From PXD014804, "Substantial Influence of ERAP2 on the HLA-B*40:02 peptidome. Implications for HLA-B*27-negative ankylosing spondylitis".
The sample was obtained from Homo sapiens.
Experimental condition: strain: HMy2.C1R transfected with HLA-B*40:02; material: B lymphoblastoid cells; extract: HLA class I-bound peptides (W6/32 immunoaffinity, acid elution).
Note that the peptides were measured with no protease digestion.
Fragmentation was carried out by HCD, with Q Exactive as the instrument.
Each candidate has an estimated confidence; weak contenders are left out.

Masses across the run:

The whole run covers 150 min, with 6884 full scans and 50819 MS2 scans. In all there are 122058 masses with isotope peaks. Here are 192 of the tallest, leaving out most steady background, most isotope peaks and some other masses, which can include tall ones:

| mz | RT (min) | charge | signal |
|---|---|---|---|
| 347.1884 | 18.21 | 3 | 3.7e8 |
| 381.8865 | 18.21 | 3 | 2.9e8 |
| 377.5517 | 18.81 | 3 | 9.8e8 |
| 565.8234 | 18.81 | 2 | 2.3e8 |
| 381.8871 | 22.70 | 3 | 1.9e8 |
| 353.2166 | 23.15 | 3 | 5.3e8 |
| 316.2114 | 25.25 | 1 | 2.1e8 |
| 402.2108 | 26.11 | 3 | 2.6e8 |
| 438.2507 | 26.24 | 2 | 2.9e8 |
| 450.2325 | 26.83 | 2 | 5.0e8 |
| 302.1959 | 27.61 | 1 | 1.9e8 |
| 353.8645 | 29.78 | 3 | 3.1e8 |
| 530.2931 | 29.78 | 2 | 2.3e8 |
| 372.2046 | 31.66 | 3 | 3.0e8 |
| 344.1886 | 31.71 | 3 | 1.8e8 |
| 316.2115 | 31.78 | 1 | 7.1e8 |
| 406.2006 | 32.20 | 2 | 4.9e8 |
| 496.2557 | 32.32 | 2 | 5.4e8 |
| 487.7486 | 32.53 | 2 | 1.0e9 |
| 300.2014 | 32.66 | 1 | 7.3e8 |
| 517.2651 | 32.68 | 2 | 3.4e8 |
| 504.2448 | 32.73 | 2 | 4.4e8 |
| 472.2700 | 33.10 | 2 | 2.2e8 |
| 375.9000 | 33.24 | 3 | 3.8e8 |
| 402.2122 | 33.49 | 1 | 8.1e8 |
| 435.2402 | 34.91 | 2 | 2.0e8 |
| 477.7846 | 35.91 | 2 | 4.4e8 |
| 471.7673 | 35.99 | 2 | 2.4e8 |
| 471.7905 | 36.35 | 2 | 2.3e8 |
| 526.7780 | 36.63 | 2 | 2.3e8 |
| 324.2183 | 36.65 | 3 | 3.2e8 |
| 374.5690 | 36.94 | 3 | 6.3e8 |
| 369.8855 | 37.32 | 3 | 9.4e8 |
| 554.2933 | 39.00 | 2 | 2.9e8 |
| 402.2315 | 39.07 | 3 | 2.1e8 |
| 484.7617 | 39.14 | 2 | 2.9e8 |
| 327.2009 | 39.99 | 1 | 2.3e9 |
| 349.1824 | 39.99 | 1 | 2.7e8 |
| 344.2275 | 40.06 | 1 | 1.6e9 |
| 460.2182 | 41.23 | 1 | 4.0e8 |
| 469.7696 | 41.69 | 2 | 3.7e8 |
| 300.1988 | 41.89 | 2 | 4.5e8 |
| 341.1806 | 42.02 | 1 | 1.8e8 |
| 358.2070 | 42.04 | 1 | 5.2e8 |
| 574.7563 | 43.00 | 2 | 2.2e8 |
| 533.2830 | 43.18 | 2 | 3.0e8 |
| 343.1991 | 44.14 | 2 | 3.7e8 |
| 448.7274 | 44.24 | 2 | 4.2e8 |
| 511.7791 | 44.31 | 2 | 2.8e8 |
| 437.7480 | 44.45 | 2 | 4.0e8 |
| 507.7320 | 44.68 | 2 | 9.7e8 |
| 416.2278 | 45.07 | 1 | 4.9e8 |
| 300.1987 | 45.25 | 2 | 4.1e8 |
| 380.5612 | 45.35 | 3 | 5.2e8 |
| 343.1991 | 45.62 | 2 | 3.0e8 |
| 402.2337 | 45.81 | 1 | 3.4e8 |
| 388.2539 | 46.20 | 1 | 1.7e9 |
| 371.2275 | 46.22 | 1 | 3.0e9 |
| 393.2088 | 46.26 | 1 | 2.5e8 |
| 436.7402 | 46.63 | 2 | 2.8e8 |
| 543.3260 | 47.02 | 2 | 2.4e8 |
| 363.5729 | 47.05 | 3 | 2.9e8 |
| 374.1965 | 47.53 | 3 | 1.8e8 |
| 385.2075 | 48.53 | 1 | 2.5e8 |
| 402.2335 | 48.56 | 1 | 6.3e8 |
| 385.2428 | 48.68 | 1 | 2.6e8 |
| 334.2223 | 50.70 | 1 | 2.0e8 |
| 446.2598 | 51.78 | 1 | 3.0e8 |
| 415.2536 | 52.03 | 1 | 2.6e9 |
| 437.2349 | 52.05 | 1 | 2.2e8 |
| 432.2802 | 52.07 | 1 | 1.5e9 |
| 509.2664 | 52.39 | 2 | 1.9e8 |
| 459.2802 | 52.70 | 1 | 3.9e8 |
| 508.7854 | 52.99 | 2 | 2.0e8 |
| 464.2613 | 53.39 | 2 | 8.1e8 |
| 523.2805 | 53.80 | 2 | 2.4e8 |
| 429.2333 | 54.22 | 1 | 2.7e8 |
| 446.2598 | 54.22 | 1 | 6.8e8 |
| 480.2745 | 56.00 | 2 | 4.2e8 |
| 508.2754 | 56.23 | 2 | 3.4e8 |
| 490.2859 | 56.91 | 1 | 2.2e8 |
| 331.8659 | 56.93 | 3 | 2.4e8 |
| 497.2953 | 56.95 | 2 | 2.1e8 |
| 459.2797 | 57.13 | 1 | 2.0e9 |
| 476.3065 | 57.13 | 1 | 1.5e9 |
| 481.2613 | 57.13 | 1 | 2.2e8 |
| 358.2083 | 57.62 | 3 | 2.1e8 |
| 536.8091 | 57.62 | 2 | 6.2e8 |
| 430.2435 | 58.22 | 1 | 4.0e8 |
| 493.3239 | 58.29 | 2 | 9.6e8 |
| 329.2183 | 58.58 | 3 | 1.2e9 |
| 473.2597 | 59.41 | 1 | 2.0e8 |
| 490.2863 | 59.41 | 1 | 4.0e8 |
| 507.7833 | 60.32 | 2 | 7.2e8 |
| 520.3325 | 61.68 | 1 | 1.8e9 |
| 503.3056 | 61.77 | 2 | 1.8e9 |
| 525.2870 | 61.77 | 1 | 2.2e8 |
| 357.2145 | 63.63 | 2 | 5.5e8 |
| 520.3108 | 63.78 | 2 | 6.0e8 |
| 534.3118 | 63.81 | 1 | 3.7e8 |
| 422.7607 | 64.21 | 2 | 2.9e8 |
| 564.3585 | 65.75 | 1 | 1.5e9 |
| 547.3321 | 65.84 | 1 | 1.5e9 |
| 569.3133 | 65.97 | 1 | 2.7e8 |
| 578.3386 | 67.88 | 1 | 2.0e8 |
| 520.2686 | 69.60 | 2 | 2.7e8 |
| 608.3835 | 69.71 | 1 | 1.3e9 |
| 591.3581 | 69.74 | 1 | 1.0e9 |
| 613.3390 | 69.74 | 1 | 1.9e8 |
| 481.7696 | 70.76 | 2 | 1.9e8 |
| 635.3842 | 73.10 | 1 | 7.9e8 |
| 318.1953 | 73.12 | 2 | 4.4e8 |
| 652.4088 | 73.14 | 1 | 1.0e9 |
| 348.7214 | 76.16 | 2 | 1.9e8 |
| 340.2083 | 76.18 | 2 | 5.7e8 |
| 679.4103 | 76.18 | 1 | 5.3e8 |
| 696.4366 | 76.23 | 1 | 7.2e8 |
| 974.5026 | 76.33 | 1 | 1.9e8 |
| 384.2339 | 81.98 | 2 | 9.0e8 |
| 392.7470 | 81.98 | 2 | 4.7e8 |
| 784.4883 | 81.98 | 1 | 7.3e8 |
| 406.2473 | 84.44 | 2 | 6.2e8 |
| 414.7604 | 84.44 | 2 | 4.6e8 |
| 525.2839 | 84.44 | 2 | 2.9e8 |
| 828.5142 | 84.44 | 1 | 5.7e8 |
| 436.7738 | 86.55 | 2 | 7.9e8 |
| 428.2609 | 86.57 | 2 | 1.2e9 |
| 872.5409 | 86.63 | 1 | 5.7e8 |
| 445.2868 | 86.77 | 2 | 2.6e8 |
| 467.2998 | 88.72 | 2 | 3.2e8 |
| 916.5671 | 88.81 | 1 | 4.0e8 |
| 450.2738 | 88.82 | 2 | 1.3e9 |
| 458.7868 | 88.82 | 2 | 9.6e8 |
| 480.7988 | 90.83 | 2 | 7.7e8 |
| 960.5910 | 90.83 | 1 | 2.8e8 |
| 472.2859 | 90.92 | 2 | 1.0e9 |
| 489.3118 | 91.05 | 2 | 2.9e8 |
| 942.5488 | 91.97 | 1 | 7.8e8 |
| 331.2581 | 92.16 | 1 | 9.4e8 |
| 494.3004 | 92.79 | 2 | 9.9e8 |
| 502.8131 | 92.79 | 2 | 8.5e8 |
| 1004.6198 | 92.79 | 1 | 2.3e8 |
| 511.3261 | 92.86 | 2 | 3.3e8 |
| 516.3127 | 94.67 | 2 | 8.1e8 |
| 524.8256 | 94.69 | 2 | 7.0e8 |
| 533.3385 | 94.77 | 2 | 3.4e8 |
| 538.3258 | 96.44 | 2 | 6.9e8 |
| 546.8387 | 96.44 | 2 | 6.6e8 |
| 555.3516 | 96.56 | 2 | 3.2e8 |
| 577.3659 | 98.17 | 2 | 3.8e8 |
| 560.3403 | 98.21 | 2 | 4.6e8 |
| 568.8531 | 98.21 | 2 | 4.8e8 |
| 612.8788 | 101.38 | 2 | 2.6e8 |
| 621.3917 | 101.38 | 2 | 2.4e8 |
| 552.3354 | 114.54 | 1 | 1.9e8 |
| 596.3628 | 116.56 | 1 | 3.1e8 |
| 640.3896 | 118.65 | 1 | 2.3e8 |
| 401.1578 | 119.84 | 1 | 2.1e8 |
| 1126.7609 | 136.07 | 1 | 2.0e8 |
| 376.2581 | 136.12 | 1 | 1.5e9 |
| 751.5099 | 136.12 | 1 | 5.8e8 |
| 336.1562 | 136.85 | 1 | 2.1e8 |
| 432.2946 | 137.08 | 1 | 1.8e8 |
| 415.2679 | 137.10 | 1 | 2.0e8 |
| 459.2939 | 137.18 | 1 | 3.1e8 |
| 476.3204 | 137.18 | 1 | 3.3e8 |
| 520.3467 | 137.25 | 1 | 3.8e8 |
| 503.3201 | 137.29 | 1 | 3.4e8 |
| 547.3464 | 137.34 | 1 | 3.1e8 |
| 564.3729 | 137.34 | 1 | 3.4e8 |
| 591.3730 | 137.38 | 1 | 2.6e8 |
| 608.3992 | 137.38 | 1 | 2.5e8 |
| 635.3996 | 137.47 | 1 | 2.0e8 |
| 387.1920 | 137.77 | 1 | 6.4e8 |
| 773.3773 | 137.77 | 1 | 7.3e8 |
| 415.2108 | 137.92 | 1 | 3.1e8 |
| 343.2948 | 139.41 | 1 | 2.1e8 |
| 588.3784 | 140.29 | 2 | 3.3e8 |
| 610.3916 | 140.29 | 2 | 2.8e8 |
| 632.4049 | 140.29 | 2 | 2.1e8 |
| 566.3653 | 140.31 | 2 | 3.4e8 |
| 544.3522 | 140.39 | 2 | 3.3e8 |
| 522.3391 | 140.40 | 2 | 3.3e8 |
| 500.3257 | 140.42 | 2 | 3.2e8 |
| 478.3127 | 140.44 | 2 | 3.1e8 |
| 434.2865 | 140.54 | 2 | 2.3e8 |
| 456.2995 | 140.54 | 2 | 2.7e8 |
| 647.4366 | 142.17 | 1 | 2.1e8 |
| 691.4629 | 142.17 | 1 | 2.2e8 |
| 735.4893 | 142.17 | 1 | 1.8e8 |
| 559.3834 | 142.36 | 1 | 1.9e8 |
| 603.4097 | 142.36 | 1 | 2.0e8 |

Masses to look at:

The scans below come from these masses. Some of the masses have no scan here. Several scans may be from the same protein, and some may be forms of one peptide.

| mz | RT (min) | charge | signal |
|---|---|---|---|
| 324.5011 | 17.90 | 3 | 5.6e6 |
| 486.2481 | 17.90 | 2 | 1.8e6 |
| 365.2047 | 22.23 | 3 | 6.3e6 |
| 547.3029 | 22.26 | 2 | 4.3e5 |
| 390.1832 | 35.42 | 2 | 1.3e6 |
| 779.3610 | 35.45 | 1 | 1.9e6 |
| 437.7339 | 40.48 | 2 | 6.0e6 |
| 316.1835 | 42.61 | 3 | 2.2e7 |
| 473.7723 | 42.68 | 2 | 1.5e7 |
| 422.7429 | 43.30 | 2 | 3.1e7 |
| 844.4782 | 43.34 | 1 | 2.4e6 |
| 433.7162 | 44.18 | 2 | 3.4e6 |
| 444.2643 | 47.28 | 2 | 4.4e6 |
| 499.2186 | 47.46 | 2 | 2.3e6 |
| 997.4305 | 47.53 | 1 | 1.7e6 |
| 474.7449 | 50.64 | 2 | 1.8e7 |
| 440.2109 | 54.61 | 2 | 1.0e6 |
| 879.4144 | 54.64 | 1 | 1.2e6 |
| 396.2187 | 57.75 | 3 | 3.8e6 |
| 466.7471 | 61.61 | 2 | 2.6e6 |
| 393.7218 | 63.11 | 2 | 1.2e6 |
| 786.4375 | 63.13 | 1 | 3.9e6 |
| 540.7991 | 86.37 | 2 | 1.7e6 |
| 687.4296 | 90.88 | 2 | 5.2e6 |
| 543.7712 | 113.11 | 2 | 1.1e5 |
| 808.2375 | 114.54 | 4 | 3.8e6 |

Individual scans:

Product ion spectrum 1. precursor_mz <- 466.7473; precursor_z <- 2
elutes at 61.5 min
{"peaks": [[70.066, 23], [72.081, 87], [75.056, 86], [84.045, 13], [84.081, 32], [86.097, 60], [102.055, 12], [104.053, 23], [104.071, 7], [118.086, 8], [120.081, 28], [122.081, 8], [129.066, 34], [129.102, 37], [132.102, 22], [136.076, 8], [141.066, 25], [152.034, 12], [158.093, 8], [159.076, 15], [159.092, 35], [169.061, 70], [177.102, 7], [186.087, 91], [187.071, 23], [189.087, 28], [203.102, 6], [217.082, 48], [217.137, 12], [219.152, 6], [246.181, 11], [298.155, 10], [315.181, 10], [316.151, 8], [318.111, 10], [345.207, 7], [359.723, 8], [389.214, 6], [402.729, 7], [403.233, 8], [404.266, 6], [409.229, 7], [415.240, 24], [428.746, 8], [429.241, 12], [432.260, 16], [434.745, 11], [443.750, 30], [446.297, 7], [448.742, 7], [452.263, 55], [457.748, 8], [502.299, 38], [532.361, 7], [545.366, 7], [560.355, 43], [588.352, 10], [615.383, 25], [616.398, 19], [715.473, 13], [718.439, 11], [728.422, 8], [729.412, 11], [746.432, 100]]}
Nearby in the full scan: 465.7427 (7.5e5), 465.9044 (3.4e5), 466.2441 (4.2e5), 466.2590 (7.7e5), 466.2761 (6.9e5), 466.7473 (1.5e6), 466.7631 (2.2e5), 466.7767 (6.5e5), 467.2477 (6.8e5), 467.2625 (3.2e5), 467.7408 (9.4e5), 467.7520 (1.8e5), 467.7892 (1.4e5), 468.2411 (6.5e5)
Peak labels: 118.086: y1 +V | 389.214: y3 +DR | 502.299: y4 +I | 615.383: y5 +I | 187.071: b2 +GE | 318.111: b3 +M | 169.061: b2-H2O | 159.076: a2 | 72.081: immonium V | 84.045: immonium E-H2O | 86.097: immonium L/I | 102.055: immonium E | 104.053: immonium M
Best match: GEMIIDRV
Conf.: 99%
Source protein: mRNA-capping enzyme (RNGTT, O60942)

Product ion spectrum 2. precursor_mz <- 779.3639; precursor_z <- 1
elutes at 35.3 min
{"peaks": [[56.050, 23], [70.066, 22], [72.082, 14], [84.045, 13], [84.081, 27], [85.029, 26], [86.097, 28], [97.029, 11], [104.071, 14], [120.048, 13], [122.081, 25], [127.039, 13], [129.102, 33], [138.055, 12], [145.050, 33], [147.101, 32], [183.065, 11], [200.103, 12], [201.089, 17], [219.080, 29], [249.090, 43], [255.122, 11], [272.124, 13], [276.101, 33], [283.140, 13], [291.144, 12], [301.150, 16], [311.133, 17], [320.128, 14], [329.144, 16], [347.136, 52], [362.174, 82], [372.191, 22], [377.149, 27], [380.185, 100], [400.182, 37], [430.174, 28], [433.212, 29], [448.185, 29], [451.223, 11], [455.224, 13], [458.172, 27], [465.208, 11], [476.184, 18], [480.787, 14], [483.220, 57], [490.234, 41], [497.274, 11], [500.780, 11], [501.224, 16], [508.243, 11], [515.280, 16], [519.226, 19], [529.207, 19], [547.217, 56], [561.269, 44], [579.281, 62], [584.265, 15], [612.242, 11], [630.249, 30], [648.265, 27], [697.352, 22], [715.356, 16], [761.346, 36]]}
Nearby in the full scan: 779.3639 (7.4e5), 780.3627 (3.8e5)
Peak labels: 380.185: y3 +M(+15.99)TL | 451.223: y4 +A | 508.243: y5 +G | 579.281: y6 +A | 201.089: b2 +AE | 272.124: b3 +A | 329.144: b4 +G | 400.182: b5 +A | 547.217: b6 +M(+15.99) | 648.265: b7 +T | 362.174: y3-H2O | 433.212: y4-H2O | 490.234: y5-H2O | 515.280: y6-CH4SO | 561.269: y6-H2O | 311.133: b4-H2O | 483.220: b6-CH4SO | 529.207: b6-H2O | 584.265: b7-CH4SO | 630.249: b7-H2O | 301.150: a4 | 372.191: a5 | 519.226: a6 | 761.346: precursor-H2O | 200.103: int. AGA | 276.101: int. GAM(+15.99) | 320.128: int. AM(+15.99)T | 347.136: int. AGAM(+15.99) | 377.149: int. GAM(+15.99)T | 84.045: immonium E-H2O | 86.097: immonium L/I
Best match: AEAGAM(+15.99)TL
Conf.: 99%
Source protein: Solute carrier family 25 member 32 (SLC25A32, Q9H2D1)

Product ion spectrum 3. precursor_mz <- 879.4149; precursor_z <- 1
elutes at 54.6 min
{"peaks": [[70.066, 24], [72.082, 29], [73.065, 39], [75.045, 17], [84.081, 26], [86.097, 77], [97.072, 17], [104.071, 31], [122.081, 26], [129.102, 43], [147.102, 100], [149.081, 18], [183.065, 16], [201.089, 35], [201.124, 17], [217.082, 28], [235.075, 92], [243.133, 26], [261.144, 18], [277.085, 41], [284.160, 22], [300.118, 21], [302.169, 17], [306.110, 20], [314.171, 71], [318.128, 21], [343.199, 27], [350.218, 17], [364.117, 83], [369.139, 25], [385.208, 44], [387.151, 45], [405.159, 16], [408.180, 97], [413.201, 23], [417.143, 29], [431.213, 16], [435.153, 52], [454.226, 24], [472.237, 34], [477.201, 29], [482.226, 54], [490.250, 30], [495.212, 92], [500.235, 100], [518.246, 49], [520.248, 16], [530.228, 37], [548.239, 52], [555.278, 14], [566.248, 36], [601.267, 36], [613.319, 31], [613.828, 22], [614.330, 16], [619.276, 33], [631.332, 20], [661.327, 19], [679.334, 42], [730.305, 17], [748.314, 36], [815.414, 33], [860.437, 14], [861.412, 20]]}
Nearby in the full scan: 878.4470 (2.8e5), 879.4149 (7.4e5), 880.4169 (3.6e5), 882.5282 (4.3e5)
Peak labels: 261.144: y2 +EL | 408.180: y3 +M(+15.99) | 495.212: y4 +S | 566.248: y5 +A | 679.334: y6 +L | 201.089: b2 +AE | 314.171: b3 +L | 385.208: b4 +A | 472.237: b5 +S | 619.276: b6 +M(+15.99) | 748.314: b7 +E | 243.133: y2-H2O | 431.213: y4-CH4SO | 477.201: y4-H2O | 548.239: y5-H2O | 661.327: y6-H2O | 454.226: b5-H2O | 555.278: b6-CH4SO | 601.267: b6-H2O | 730.305: b7-H2O | 815.414: precursor-CH4SO | 306.110: int. ASM(+15.99) | 364.117: int. SM(+15.99)E | 435.153: int. ASM(+15.99)E | 86.097: immonium L/I
Best match: AELASM(+15.99)EL
Conf.: 99%
Source protein: Nuclear receptor corepressor 2 (NCOR2, Q9Y618)

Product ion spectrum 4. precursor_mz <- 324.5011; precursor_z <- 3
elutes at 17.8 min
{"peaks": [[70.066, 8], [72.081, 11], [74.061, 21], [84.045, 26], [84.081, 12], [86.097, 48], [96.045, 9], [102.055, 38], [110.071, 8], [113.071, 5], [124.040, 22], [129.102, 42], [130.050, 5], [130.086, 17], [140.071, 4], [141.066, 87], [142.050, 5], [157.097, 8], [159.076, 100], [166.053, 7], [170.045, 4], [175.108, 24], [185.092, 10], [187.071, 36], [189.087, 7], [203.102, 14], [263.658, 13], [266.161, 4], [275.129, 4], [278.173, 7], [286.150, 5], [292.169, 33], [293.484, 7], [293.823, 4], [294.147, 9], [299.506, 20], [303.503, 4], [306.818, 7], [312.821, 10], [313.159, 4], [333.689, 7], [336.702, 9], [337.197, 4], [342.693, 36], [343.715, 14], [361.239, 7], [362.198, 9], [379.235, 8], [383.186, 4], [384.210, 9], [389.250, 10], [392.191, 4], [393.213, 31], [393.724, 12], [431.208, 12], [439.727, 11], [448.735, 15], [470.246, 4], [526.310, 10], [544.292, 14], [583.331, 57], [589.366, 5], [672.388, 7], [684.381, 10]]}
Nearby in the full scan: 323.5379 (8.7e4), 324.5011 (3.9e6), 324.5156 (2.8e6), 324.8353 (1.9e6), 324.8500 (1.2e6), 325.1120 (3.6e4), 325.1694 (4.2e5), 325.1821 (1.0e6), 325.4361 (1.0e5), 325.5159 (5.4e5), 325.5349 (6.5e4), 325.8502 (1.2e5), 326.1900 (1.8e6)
Peak labels: 389.250: y3 +RTL | 526.310: y4 +H | 263.658: y4²⁺ | 583.331: y5 +G | 292.169: y5²⁺ | 684.381: y6 +T | 342.693: y6²⁺ | 393.213: y7²⁺ +T | 187.071: b2 +GE | 333.689: y6-H2O²⁺ | 384.210: y7-H2O²⁺ | 448.735: y8-H2O²⁺ | 159.076: a2 | 175.108: int. TT-CO | 185.092: int. TT-H2O | 203.102: int. TT | 74.061: immonium T | 84.045: immonium E-H2O | 86.097: immonium L/I | 102.055: immonium E | 110.071: immonium H
Best match: GETTGHRTL
Conf.: 99%
Source protein: Ubiquinone biosynthesis protein COQ4 homolog, mitochondrial (COQ4, Q9Y3A0)

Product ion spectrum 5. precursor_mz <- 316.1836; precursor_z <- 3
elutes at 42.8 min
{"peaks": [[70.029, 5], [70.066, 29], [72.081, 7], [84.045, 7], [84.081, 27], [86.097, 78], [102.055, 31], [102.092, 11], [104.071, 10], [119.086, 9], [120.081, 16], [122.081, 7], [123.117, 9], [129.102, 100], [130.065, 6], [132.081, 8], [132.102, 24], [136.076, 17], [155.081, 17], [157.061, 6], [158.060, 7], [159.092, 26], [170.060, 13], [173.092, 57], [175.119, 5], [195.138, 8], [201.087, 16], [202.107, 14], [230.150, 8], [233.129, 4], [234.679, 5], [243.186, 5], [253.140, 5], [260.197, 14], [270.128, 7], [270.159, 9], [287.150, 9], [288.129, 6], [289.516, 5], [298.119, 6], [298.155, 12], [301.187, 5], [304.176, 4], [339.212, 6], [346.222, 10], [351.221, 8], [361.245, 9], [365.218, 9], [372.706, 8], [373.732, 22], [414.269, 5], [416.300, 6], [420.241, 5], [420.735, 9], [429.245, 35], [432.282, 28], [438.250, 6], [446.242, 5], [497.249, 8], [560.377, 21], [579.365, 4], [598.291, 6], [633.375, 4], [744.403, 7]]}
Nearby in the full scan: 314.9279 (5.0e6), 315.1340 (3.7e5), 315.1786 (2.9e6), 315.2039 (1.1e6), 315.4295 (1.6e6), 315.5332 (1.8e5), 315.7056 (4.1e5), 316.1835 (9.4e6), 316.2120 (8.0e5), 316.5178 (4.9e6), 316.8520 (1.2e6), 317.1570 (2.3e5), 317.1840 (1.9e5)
Peak labels: 132.102: y1 +L | 260.197: y2 +K | 361.245: y3 +T | 432.282: y4 +A | 560.377: y5 +K | 373.732: y6²⁺ +W | 438.250: y7²⁺ +E | 201.087: b2 +AE | 414.269: y4-H2O | 365.218: y6-NH3²⁺ | 429.245: y7-H2O²⁺ | 497.249: b4-H2O | 173.092: a2 | 301.187: int. KAT | 84.045: immonium E-H2O | 84.081: immonium K-NH3 | 86.097: immonium L/I | 102.055: immonium E | 159.092: immonium W
Best match: AEWKATKL
Conf.: 99%
Source protein: Phosducin-like protein 3 (PDCL3, Q9H2J4)

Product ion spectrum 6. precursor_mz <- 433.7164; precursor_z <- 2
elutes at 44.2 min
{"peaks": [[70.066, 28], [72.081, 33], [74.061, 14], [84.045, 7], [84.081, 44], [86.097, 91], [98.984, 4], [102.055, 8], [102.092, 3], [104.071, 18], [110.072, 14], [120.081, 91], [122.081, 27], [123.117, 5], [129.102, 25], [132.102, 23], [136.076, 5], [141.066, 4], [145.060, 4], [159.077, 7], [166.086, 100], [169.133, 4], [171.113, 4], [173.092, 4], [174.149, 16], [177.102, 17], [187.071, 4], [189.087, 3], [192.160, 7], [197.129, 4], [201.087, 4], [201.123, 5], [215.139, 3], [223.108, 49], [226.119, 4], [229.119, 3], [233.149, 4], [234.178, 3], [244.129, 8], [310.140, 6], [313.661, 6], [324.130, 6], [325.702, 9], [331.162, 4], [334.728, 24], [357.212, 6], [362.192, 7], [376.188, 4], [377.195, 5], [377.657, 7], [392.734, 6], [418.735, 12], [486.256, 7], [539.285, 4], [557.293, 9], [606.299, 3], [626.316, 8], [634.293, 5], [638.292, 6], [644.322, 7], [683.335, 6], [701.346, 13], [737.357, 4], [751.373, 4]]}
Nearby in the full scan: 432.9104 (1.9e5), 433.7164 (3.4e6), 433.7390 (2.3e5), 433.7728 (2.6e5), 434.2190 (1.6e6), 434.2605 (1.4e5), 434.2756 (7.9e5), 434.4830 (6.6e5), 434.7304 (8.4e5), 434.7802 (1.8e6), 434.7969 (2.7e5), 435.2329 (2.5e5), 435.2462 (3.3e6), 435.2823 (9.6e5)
Peak labels: 166.086: y1 +F | 223.108: y2 +G | 310.140: y3 +S | 244.129: b2 +KD | 357.212: b3 +I | 486.256: b4 +E | 557.293: b5 +A | 644.322: b6 +S | 701.346: b7 +G | 226.119: b2-H2O | 539.285: b5-H2O | 626.316: b6-H2O | 313.661: b6-H2O²⁺ | 683.335: b7-H2O | 141.066: int. AS-H2O | 145.060: int. SG | 159.077: int. AS | 173.092: int. EA-CO | 201.087: int. EA | 201.123: int. DI-CO | 229.119: int. DI | 84.045: immonium E-H2O | 84.081: immonium K-NH3 | 86.097: immonium L/I | 102.055: immonium E | 120.081: immonium F
Best match: KDIEASGF
Conf.: 99%
Source protein: Rho GTPase-activating protein 30 (ARHGAP30, Q7Z6I6)

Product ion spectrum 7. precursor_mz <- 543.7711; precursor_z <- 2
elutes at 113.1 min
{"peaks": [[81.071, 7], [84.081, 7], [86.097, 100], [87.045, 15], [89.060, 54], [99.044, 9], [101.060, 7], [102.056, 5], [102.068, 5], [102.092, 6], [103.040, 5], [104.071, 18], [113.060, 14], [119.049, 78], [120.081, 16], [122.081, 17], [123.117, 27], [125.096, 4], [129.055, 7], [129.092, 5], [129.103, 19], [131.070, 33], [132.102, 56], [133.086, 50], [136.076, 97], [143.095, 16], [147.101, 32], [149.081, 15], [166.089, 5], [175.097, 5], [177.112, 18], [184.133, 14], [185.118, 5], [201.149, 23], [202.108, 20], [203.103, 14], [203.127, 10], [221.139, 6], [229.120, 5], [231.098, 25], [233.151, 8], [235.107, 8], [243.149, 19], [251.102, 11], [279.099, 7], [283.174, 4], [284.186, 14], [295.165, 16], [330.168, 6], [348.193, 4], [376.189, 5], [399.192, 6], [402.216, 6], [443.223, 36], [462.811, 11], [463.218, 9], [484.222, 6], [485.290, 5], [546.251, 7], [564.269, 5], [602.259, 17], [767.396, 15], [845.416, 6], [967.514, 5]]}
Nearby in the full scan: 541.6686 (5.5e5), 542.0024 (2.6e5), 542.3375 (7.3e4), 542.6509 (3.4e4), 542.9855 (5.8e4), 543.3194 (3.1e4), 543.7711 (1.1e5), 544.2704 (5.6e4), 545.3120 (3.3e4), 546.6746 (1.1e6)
Peak labels: 132.102: y1 +I | 295.165: y2 +Y | 231.098: b2 +TE | 330.168: b3 +V | 564.269: b5 +SF | 399.192: b4-H2O | 546.251: b5-H2O | 203.103: a2 | 348.193: int. SFL | 376.189: int. FLD | 463.218: int. EVSF | 86.097: immonium L/I | 102.056: immonium E | 120.081: immonium F | 136.076: immonium Y
Best match: TEVSFLDYI
Conf.: 98%
Source protein: Copine-8 (CPNE8, Q86YQ8)

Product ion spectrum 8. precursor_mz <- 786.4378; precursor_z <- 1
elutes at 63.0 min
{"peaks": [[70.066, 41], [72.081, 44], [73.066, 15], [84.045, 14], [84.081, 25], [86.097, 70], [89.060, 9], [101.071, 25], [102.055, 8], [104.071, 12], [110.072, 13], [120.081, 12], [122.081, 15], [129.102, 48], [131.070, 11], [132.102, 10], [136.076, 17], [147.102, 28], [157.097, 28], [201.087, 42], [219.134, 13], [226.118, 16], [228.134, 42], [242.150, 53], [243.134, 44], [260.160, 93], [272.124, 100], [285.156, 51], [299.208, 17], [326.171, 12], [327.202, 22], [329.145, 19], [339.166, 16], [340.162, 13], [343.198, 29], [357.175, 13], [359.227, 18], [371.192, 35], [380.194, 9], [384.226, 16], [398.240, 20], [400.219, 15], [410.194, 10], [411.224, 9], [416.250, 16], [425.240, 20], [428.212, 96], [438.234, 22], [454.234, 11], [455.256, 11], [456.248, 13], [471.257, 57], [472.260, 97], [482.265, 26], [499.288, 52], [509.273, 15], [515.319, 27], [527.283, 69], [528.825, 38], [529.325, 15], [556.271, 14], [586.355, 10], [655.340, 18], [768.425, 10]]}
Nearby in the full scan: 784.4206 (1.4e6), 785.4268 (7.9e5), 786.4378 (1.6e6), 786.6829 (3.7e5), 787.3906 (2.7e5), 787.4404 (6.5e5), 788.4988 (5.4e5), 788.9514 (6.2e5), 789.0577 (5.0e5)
Peak labels: 132.102: y1 +L | 260.160: y2 +Q | 359.227: y3 +V | 416.250: y4 +G | 515.319: y5 +V | 586.355: y6 +A | 201.087: b2 +AE | 272.124: b3 +A | 371.192: b4 +V | 428.212: b5 +G | 527.283: b6 +V | 655.340: b7 +Q | 242.150: y2-H2O | 398.240: y4-H2O | 509.273: b6-H2O | 343.198: a4 | 400.219: a5 | 499.288: a6 | 768.425: precursor-H2O | 228.134: int. AVG | 285.156: int. GVQ | 327.202: int. AVGV | 357.175: int. EAVG | 384.226: int. VGVQ | 72.081: immonium V | 84.045: immonium E-H2O | 86.097: immonium L/I | 101.071: immonium Q | 102.055: immonium E
Best match: AEAVGVQL
Conf.: 99%
Source protein: Rho GTPase-activating protein 30 (ARHGAP30, Q7Z6I6)

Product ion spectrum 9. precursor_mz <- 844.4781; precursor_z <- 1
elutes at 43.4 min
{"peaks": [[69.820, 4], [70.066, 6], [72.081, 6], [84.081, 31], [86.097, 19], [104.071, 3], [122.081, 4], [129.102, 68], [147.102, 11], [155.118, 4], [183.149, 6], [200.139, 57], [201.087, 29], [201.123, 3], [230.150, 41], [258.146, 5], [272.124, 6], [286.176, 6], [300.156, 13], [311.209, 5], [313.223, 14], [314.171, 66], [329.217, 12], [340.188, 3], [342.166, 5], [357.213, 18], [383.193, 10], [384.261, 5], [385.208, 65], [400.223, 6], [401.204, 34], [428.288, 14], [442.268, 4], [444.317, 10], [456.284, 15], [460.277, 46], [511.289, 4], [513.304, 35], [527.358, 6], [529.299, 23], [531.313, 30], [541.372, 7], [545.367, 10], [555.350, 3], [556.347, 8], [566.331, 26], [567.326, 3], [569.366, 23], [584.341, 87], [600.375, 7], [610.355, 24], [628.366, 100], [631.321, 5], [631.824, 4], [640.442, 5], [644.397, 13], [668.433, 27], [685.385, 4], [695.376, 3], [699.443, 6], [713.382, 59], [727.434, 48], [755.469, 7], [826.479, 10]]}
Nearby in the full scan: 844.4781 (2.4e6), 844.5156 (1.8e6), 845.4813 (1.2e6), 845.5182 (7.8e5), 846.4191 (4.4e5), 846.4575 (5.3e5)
Peak labels: 460.277: y4 | 531.313: y5 +A | 644.397: y6 +I | 201.087: b2 +AE | 314.171: b3 +I | 385.208: b4 +A | 513.304: b5 +K | 584.341: b6 +A | 713.382: b7 +E | 442.268: y4-H2O | 566.331: b6-H2O | 695.376: b7-H2O | 286.176: a3 | 357.213: a4 | 556.347: a6 | 685.385: a7 | 200.139: int. AK | 313.223: int. IAK | 384.261: int. IAKA | 84.081: immonium K-NH3 | 86.097: immonium L/I
Best match: AEIAKAEL
Conf.: 99%
Source protein: Paraspeckle component 1 (PSPC1, Q8WXF1) (or a close relative)

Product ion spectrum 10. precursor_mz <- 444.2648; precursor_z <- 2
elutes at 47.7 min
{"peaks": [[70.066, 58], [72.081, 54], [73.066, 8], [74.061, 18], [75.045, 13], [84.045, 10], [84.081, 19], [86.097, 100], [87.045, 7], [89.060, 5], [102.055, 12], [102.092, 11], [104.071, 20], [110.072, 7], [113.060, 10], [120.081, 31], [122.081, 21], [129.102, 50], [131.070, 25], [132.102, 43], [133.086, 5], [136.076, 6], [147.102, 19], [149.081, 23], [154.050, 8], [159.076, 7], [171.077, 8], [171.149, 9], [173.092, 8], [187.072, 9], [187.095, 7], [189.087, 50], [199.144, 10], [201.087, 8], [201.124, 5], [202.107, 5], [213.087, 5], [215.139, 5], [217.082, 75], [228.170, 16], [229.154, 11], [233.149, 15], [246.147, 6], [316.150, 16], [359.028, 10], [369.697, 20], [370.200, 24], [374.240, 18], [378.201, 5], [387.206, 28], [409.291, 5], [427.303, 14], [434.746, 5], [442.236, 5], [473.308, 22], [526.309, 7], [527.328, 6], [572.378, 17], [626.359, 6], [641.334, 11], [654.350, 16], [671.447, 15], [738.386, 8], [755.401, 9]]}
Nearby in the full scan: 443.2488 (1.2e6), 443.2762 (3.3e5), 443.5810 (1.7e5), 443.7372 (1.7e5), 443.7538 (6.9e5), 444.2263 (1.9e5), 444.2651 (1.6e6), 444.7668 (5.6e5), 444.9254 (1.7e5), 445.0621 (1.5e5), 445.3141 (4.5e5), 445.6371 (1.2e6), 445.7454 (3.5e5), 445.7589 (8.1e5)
Peak labels: 132.102: y1 +L | 246.147: y2 +N | 374.240: y3 +K | 473.308: y4 +V | 572.378: y5 +V | 671.447: y6 +V | 217.082: b2 +SE | 316.150: b3 +V | 370.200: b7-NH3²⁺ | 189.087: a2 | 72.081: immonium V | 84.045: immonium E-H2O | 84.081: immonium K-NH3 | 86.097: immonium L/I | 102.055: immonium E
Best match: SEVVVKNL
Conf.: 99%
Source protein: Dynein regulatory complex subunit 4 (GAS8, O95995)

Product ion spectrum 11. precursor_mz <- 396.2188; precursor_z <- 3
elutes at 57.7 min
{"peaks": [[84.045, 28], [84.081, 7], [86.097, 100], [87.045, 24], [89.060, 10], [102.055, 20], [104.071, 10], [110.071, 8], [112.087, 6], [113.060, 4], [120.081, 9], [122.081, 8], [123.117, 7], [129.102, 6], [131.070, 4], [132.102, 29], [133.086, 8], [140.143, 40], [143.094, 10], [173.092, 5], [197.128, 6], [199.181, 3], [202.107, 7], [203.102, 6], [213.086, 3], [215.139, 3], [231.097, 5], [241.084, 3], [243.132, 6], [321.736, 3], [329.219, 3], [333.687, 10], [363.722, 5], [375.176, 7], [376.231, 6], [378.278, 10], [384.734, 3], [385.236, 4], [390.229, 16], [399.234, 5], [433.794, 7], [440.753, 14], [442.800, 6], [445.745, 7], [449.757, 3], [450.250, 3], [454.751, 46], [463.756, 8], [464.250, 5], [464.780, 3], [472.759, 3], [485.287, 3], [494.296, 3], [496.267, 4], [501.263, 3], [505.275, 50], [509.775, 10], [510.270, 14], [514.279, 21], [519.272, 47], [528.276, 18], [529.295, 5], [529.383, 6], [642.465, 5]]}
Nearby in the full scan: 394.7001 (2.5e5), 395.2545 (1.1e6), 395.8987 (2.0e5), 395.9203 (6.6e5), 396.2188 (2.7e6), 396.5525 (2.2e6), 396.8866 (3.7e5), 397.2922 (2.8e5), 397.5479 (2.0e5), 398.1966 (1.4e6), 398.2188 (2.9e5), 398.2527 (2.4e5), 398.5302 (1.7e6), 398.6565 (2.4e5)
Peak labels: 132.102: y1 +I | 472.759: y7²⁺ | 529.295: y8²⁺ +L | 243.132: b2 +EL | 528.276: b4 +ER | 399.234: b6²⁺ +LR | 463.756: b7²⁺ +E | 464.250: y7-NH3²⁺ | 510.270: b4-H2O | 390.229: b6-H2O²⁺ | 454.751: b7-H2O²⁺ | 519.272: b8-H2O²⁺ | 102.055: a1 | 215.139: a2 | 84.045: immonium E-H2O | 86.097: immonium L/I | 112.087: immonium R-NH3
Best match: ELERLREEI
Conf.: 70%
Other possibilities: EELRRLEEL - 20%
More than one sequence is compatible with the scan.

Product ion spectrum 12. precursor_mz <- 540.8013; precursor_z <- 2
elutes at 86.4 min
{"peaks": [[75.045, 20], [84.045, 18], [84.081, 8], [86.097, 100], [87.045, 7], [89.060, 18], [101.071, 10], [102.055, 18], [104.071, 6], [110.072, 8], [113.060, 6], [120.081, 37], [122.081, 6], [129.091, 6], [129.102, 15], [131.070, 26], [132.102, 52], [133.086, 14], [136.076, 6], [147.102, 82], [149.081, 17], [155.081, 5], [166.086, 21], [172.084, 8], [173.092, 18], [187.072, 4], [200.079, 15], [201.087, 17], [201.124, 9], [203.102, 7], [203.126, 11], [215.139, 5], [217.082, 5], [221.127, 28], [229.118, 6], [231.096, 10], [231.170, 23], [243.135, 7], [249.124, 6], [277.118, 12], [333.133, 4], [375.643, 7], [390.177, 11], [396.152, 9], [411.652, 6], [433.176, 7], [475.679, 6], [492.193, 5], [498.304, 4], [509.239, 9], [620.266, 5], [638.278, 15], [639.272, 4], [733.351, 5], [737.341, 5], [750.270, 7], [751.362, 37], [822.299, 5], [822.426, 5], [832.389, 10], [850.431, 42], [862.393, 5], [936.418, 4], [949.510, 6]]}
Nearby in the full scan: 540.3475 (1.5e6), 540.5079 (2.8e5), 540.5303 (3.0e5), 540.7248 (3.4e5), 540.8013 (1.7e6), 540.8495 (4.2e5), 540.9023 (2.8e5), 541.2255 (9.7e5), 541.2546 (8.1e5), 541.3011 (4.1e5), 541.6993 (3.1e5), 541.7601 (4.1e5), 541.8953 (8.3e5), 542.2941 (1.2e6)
Peak labels: 132.102: y1 +L | 231.170: y2 +V | 396.152: b3 +EEH | 509.239: b4 +I | 638.278: b5 +E | 751.362: b6 +L | 850.431: b7 +V | 620.266: b5-H2O | 733.351: b6-H2O | 102.055: a1 | 231.096: a2 | 84.045: immonium E-H2O | 86.097: immonium L/I | 110.072: immonium H
Best match: EEHIELVVL
Conf.: 95%
Source protein: Embigin (EMB, Q6PCB8)

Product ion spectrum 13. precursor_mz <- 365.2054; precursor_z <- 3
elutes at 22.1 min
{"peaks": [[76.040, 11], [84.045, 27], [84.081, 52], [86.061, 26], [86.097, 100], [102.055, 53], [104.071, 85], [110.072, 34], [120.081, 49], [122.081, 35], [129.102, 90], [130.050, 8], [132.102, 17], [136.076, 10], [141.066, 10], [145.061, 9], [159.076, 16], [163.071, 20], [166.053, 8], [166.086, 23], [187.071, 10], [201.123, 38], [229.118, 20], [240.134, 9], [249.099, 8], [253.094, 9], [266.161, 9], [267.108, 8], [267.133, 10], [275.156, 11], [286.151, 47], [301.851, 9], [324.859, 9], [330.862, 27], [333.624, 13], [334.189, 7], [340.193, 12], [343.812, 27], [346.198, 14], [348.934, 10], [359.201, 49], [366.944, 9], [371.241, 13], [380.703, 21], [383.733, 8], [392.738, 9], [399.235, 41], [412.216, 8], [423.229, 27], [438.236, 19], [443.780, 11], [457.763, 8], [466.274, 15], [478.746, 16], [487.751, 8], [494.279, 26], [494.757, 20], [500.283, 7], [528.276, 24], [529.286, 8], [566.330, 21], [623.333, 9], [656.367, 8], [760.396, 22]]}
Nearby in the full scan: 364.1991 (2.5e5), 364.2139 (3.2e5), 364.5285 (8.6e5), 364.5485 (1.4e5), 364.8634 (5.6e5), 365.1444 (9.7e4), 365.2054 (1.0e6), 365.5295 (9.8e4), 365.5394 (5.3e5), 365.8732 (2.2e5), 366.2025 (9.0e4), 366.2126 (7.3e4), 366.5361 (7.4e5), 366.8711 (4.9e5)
Peak labels: 76.040: y1 +G | 163.071: y2 +S | 438.236: y4 +KF | 566.330: y5 +K | 286.151: b2 +RE | 399.235: b3 +L | 528.276: b4 +E | 656.367: b5 +K | 392.738: b6²⁺ +K | 466.274: b7²⁺ +F | 145.061: y2-H2O | 275.156: y5-NH3²⁺ | 383.733: b6-H2O²⁺ | 457.763: b7-NH3²⁺ | 371.241: a3 | 500.283: a4 | 359.201: precursor-H2O³⁺ | 84.045: immonium E-H2O | 84.081: immonium K-NH3 | 86.097: immonium L/I | 102.055: immonium E | 120.081: immonium F
Best match: RELEKKFSG
Conf.: 99%
Source protein: Small ribosomal subunit protein eS7 (RPS7, P62081)

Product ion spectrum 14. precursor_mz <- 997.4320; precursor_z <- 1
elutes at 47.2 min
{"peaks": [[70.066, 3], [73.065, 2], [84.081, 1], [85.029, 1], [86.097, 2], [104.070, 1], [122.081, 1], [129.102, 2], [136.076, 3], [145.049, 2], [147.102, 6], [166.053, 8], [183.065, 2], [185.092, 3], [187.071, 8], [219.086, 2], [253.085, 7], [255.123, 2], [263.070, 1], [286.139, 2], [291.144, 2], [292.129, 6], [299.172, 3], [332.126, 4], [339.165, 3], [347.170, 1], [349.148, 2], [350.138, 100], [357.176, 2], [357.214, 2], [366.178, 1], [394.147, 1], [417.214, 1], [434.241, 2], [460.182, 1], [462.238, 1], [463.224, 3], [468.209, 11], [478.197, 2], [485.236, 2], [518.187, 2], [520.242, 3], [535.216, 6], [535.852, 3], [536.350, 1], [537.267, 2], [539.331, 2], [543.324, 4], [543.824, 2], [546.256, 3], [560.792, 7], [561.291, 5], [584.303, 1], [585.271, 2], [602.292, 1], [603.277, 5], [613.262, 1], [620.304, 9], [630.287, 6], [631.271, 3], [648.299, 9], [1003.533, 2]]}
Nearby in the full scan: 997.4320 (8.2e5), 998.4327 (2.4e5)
Peak labels: 166.053: y1 +M(+15.99) | 253.085: y2 +S | 463.224: y4 +IP | 520.242: y5 +G | 187.071: b2 +GE | 350.138: b3 +Y | 478.197: b4 +Q | 535.216: b5 +G | 648.299: b6 +I | 286.139: y3-CH4SO | 332.126: y3-H2O | 584.303: y6-CH4SO | 460.182: b4-H2O | 518.187: b5-NH3 | 630.287: b6-H2O | 631.271: b6-NH3 | 620.304: a6 | 185.092: int. PS | 292.129: int. YQ | 299.172: int. QGI | 349.148: int. YQG | 462.238: int. YQGI | 70.066: immonium P | 86.097: immonium L/I | 136.076: immonium Y
Best match: GEYQGIPSM(+15.99)
Conf.: 99%
Source protein: Synaptic vesicle glycoprotein 2C (SV2C, Q496J9)

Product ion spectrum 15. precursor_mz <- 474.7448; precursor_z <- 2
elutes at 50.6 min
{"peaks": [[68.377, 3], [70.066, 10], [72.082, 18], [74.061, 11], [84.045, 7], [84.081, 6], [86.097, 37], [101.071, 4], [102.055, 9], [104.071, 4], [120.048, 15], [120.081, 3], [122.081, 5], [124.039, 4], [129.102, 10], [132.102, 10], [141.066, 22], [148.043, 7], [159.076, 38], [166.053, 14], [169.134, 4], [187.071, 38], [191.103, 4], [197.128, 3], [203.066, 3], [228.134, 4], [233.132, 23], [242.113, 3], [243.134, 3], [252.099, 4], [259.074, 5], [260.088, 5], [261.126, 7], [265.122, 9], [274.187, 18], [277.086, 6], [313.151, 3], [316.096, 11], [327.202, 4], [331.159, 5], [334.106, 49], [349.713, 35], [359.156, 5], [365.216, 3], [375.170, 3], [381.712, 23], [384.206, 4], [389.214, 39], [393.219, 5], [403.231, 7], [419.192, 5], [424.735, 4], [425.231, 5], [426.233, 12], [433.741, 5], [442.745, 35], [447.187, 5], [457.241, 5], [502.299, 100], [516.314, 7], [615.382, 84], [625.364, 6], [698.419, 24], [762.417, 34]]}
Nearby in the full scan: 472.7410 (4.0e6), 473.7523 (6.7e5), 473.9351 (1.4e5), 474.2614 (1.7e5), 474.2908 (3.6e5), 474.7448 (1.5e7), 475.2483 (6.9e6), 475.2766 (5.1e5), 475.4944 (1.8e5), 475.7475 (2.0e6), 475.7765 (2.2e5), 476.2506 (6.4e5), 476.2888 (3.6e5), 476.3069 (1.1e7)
Against scan 1, the neutral mass is about 16.00 Da heavier. The peaks in common include that scan's b2, y3, y4 and y5. Moved by the same mass: scan 1's b3 to 334.106.
Peak labels: 274.187: y2 +RV | 389.214: y3 +D | 502.299: y4 +I | 615.382: y5 +I | 762.417: y6 +M(+15.99) | 381.712: y6²⁺ | 187.071: b2 +GE | 334.106: b3 +M(+15.99) | 447.187: b4 +I | 698.419: y6-CH4SO | 349.713: y6-CH4SO²⁺ | 316.096: b3-H2O | 159.076: a2 | 442.745: precursor-CH4SO²⁺ | 233.132: int. M(+15.99)I-CO | 259.074: int. EM(+15.99)-H2O | 261.126: int. M(+15.99)I | 277.086: int. EM(+15.99) | 72.082: immonium V | 84.045: immonium E-H2O | 86.097: immonium L/I | 102.055: immonium E
Best match: GEM(+15.99)IIDRV
Conf.: 99%
Source protein: mRNA-capping enzyme (RNGTT, O60942)

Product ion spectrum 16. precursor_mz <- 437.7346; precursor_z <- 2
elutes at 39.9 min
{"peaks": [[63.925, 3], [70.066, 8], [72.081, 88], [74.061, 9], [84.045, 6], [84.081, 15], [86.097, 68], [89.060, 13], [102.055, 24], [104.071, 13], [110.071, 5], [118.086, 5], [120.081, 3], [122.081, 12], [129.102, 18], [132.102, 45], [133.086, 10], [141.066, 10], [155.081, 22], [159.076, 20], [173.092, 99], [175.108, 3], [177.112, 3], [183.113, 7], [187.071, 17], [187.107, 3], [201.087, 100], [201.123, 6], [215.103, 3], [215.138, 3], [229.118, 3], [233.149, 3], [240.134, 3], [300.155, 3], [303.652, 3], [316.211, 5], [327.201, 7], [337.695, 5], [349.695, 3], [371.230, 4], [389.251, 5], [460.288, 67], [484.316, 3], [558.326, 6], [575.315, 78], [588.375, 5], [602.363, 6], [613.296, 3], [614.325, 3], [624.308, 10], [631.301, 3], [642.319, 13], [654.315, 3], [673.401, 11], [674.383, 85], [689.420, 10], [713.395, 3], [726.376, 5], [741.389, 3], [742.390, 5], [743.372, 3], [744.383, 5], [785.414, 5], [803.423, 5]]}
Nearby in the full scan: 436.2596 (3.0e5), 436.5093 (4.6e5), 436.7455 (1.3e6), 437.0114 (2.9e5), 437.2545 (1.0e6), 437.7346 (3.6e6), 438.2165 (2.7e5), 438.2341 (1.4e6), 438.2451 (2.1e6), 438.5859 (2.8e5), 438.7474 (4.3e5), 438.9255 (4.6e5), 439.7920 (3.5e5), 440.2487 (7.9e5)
Peak labels: 132.102: y1 +L | 233.149: y2 +T | 389.251: y3 +R | 460.288: y4 +A | 575.315: y5 +D | 674.383: y6 +V | 337.695: y6²⁺ | 803.423: y7 +E | 201.087: b2 +AE | 300.155: b3 +V | 642.319: b6 +DAR | 743.372: b7 +T | 215.138: y2-H2O | 785.414: y7-H2O | 624.308: b6-H2O | 173.092: a2 | 614.325: a6 | 159.076: int. DA-CO | 187.071: int. DA | 187.107: int. VD-CO | 201.123: int. EV-CO | 215.103: int. VD | 229.118: int. EV | 72.081: immonium V | 74.061: immonium T | 84.045: immonium E-H2O | 86.097: immonium L/I | 102.055: immonium E
Best match: AEVDARTL
Conf.: 99%
Source protein: SH2 domain-containing protein 3C (SH2D3C, Q8N5H7)

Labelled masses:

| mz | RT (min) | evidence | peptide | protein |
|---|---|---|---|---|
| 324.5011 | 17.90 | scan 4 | GETTGHRTL | COQ4 |
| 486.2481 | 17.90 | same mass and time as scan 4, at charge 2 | GETTGHRTL | COQ4 |
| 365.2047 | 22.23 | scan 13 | RELEKKFSG | RPS7 |
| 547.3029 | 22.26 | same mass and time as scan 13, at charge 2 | RELEKKFSG | RPS7 |
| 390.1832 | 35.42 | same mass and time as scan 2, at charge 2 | AEAGAM(+15.99)TL | SLC25A32 |
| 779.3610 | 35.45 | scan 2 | AEAGAM(+15.99)TL | SLC25A32 |
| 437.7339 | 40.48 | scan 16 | AEVDARTL | SH2D3C |
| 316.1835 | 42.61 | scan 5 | AEWKATKL | PDCL3 |
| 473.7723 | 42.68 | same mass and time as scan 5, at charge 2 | AEWKATKL | PDCL3 |
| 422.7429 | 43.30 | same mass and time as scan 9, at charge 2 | AEIAKAEL | PSPC1 (or a close relative) |
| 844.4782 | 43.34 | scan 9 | AEIAKAEL | PSPC1 (or a close relative) |
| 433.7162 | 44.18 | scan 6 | KDIEASGF | ARHGAP30 |
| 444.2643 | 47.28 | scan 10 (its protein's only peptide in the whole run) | SEVVVKNL | GAS8 (rests on one peptide) |
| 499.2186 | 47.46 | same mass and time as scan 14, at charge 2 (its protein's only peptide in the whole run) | GEYQGIPSM(+15.99) | SV2C (rests on one peptide) |
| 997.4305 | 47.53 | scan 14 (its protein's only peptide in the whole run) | GEYQGIPSM(+15.99) | SV2C (rests on one peptide) |
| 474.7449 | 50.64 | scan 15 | GEM(+15.99)IIDRV | RNGTT |
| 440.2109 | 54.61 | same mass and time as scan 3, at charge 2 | AELASM(+15.99)EL | NCOR2 |
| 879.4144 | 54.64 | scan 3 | AELASM(+15.99)EL | NCOR2 |
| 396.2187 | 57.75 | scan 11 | ELERLREEI (uncertain) | - |
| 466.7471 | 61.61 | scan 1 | GEMIIDRV | RNGTT |
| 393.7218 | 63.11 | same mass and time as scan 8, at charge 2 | AEAVGVQL | ARHGAP30 |
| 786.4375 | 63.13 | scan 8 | AEAVGVQL | ARHGAP30 |
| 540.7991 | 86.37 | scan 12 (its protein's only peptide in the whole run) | EEHIELVVL | EMB (rests on one peptide) |
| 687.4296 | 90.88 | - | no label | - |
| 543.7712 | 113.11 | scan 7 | TEVSFLDYI | CPNE8 |
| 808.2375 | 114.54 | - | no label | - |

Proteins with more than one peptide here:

- Scans 6 and 8: 2 peptides of Rho GTPase-activating protein 30 (ARHGAP30, Q7Z6I6). These scans cover residues 115-122 and 181-188 of its 1101 residues.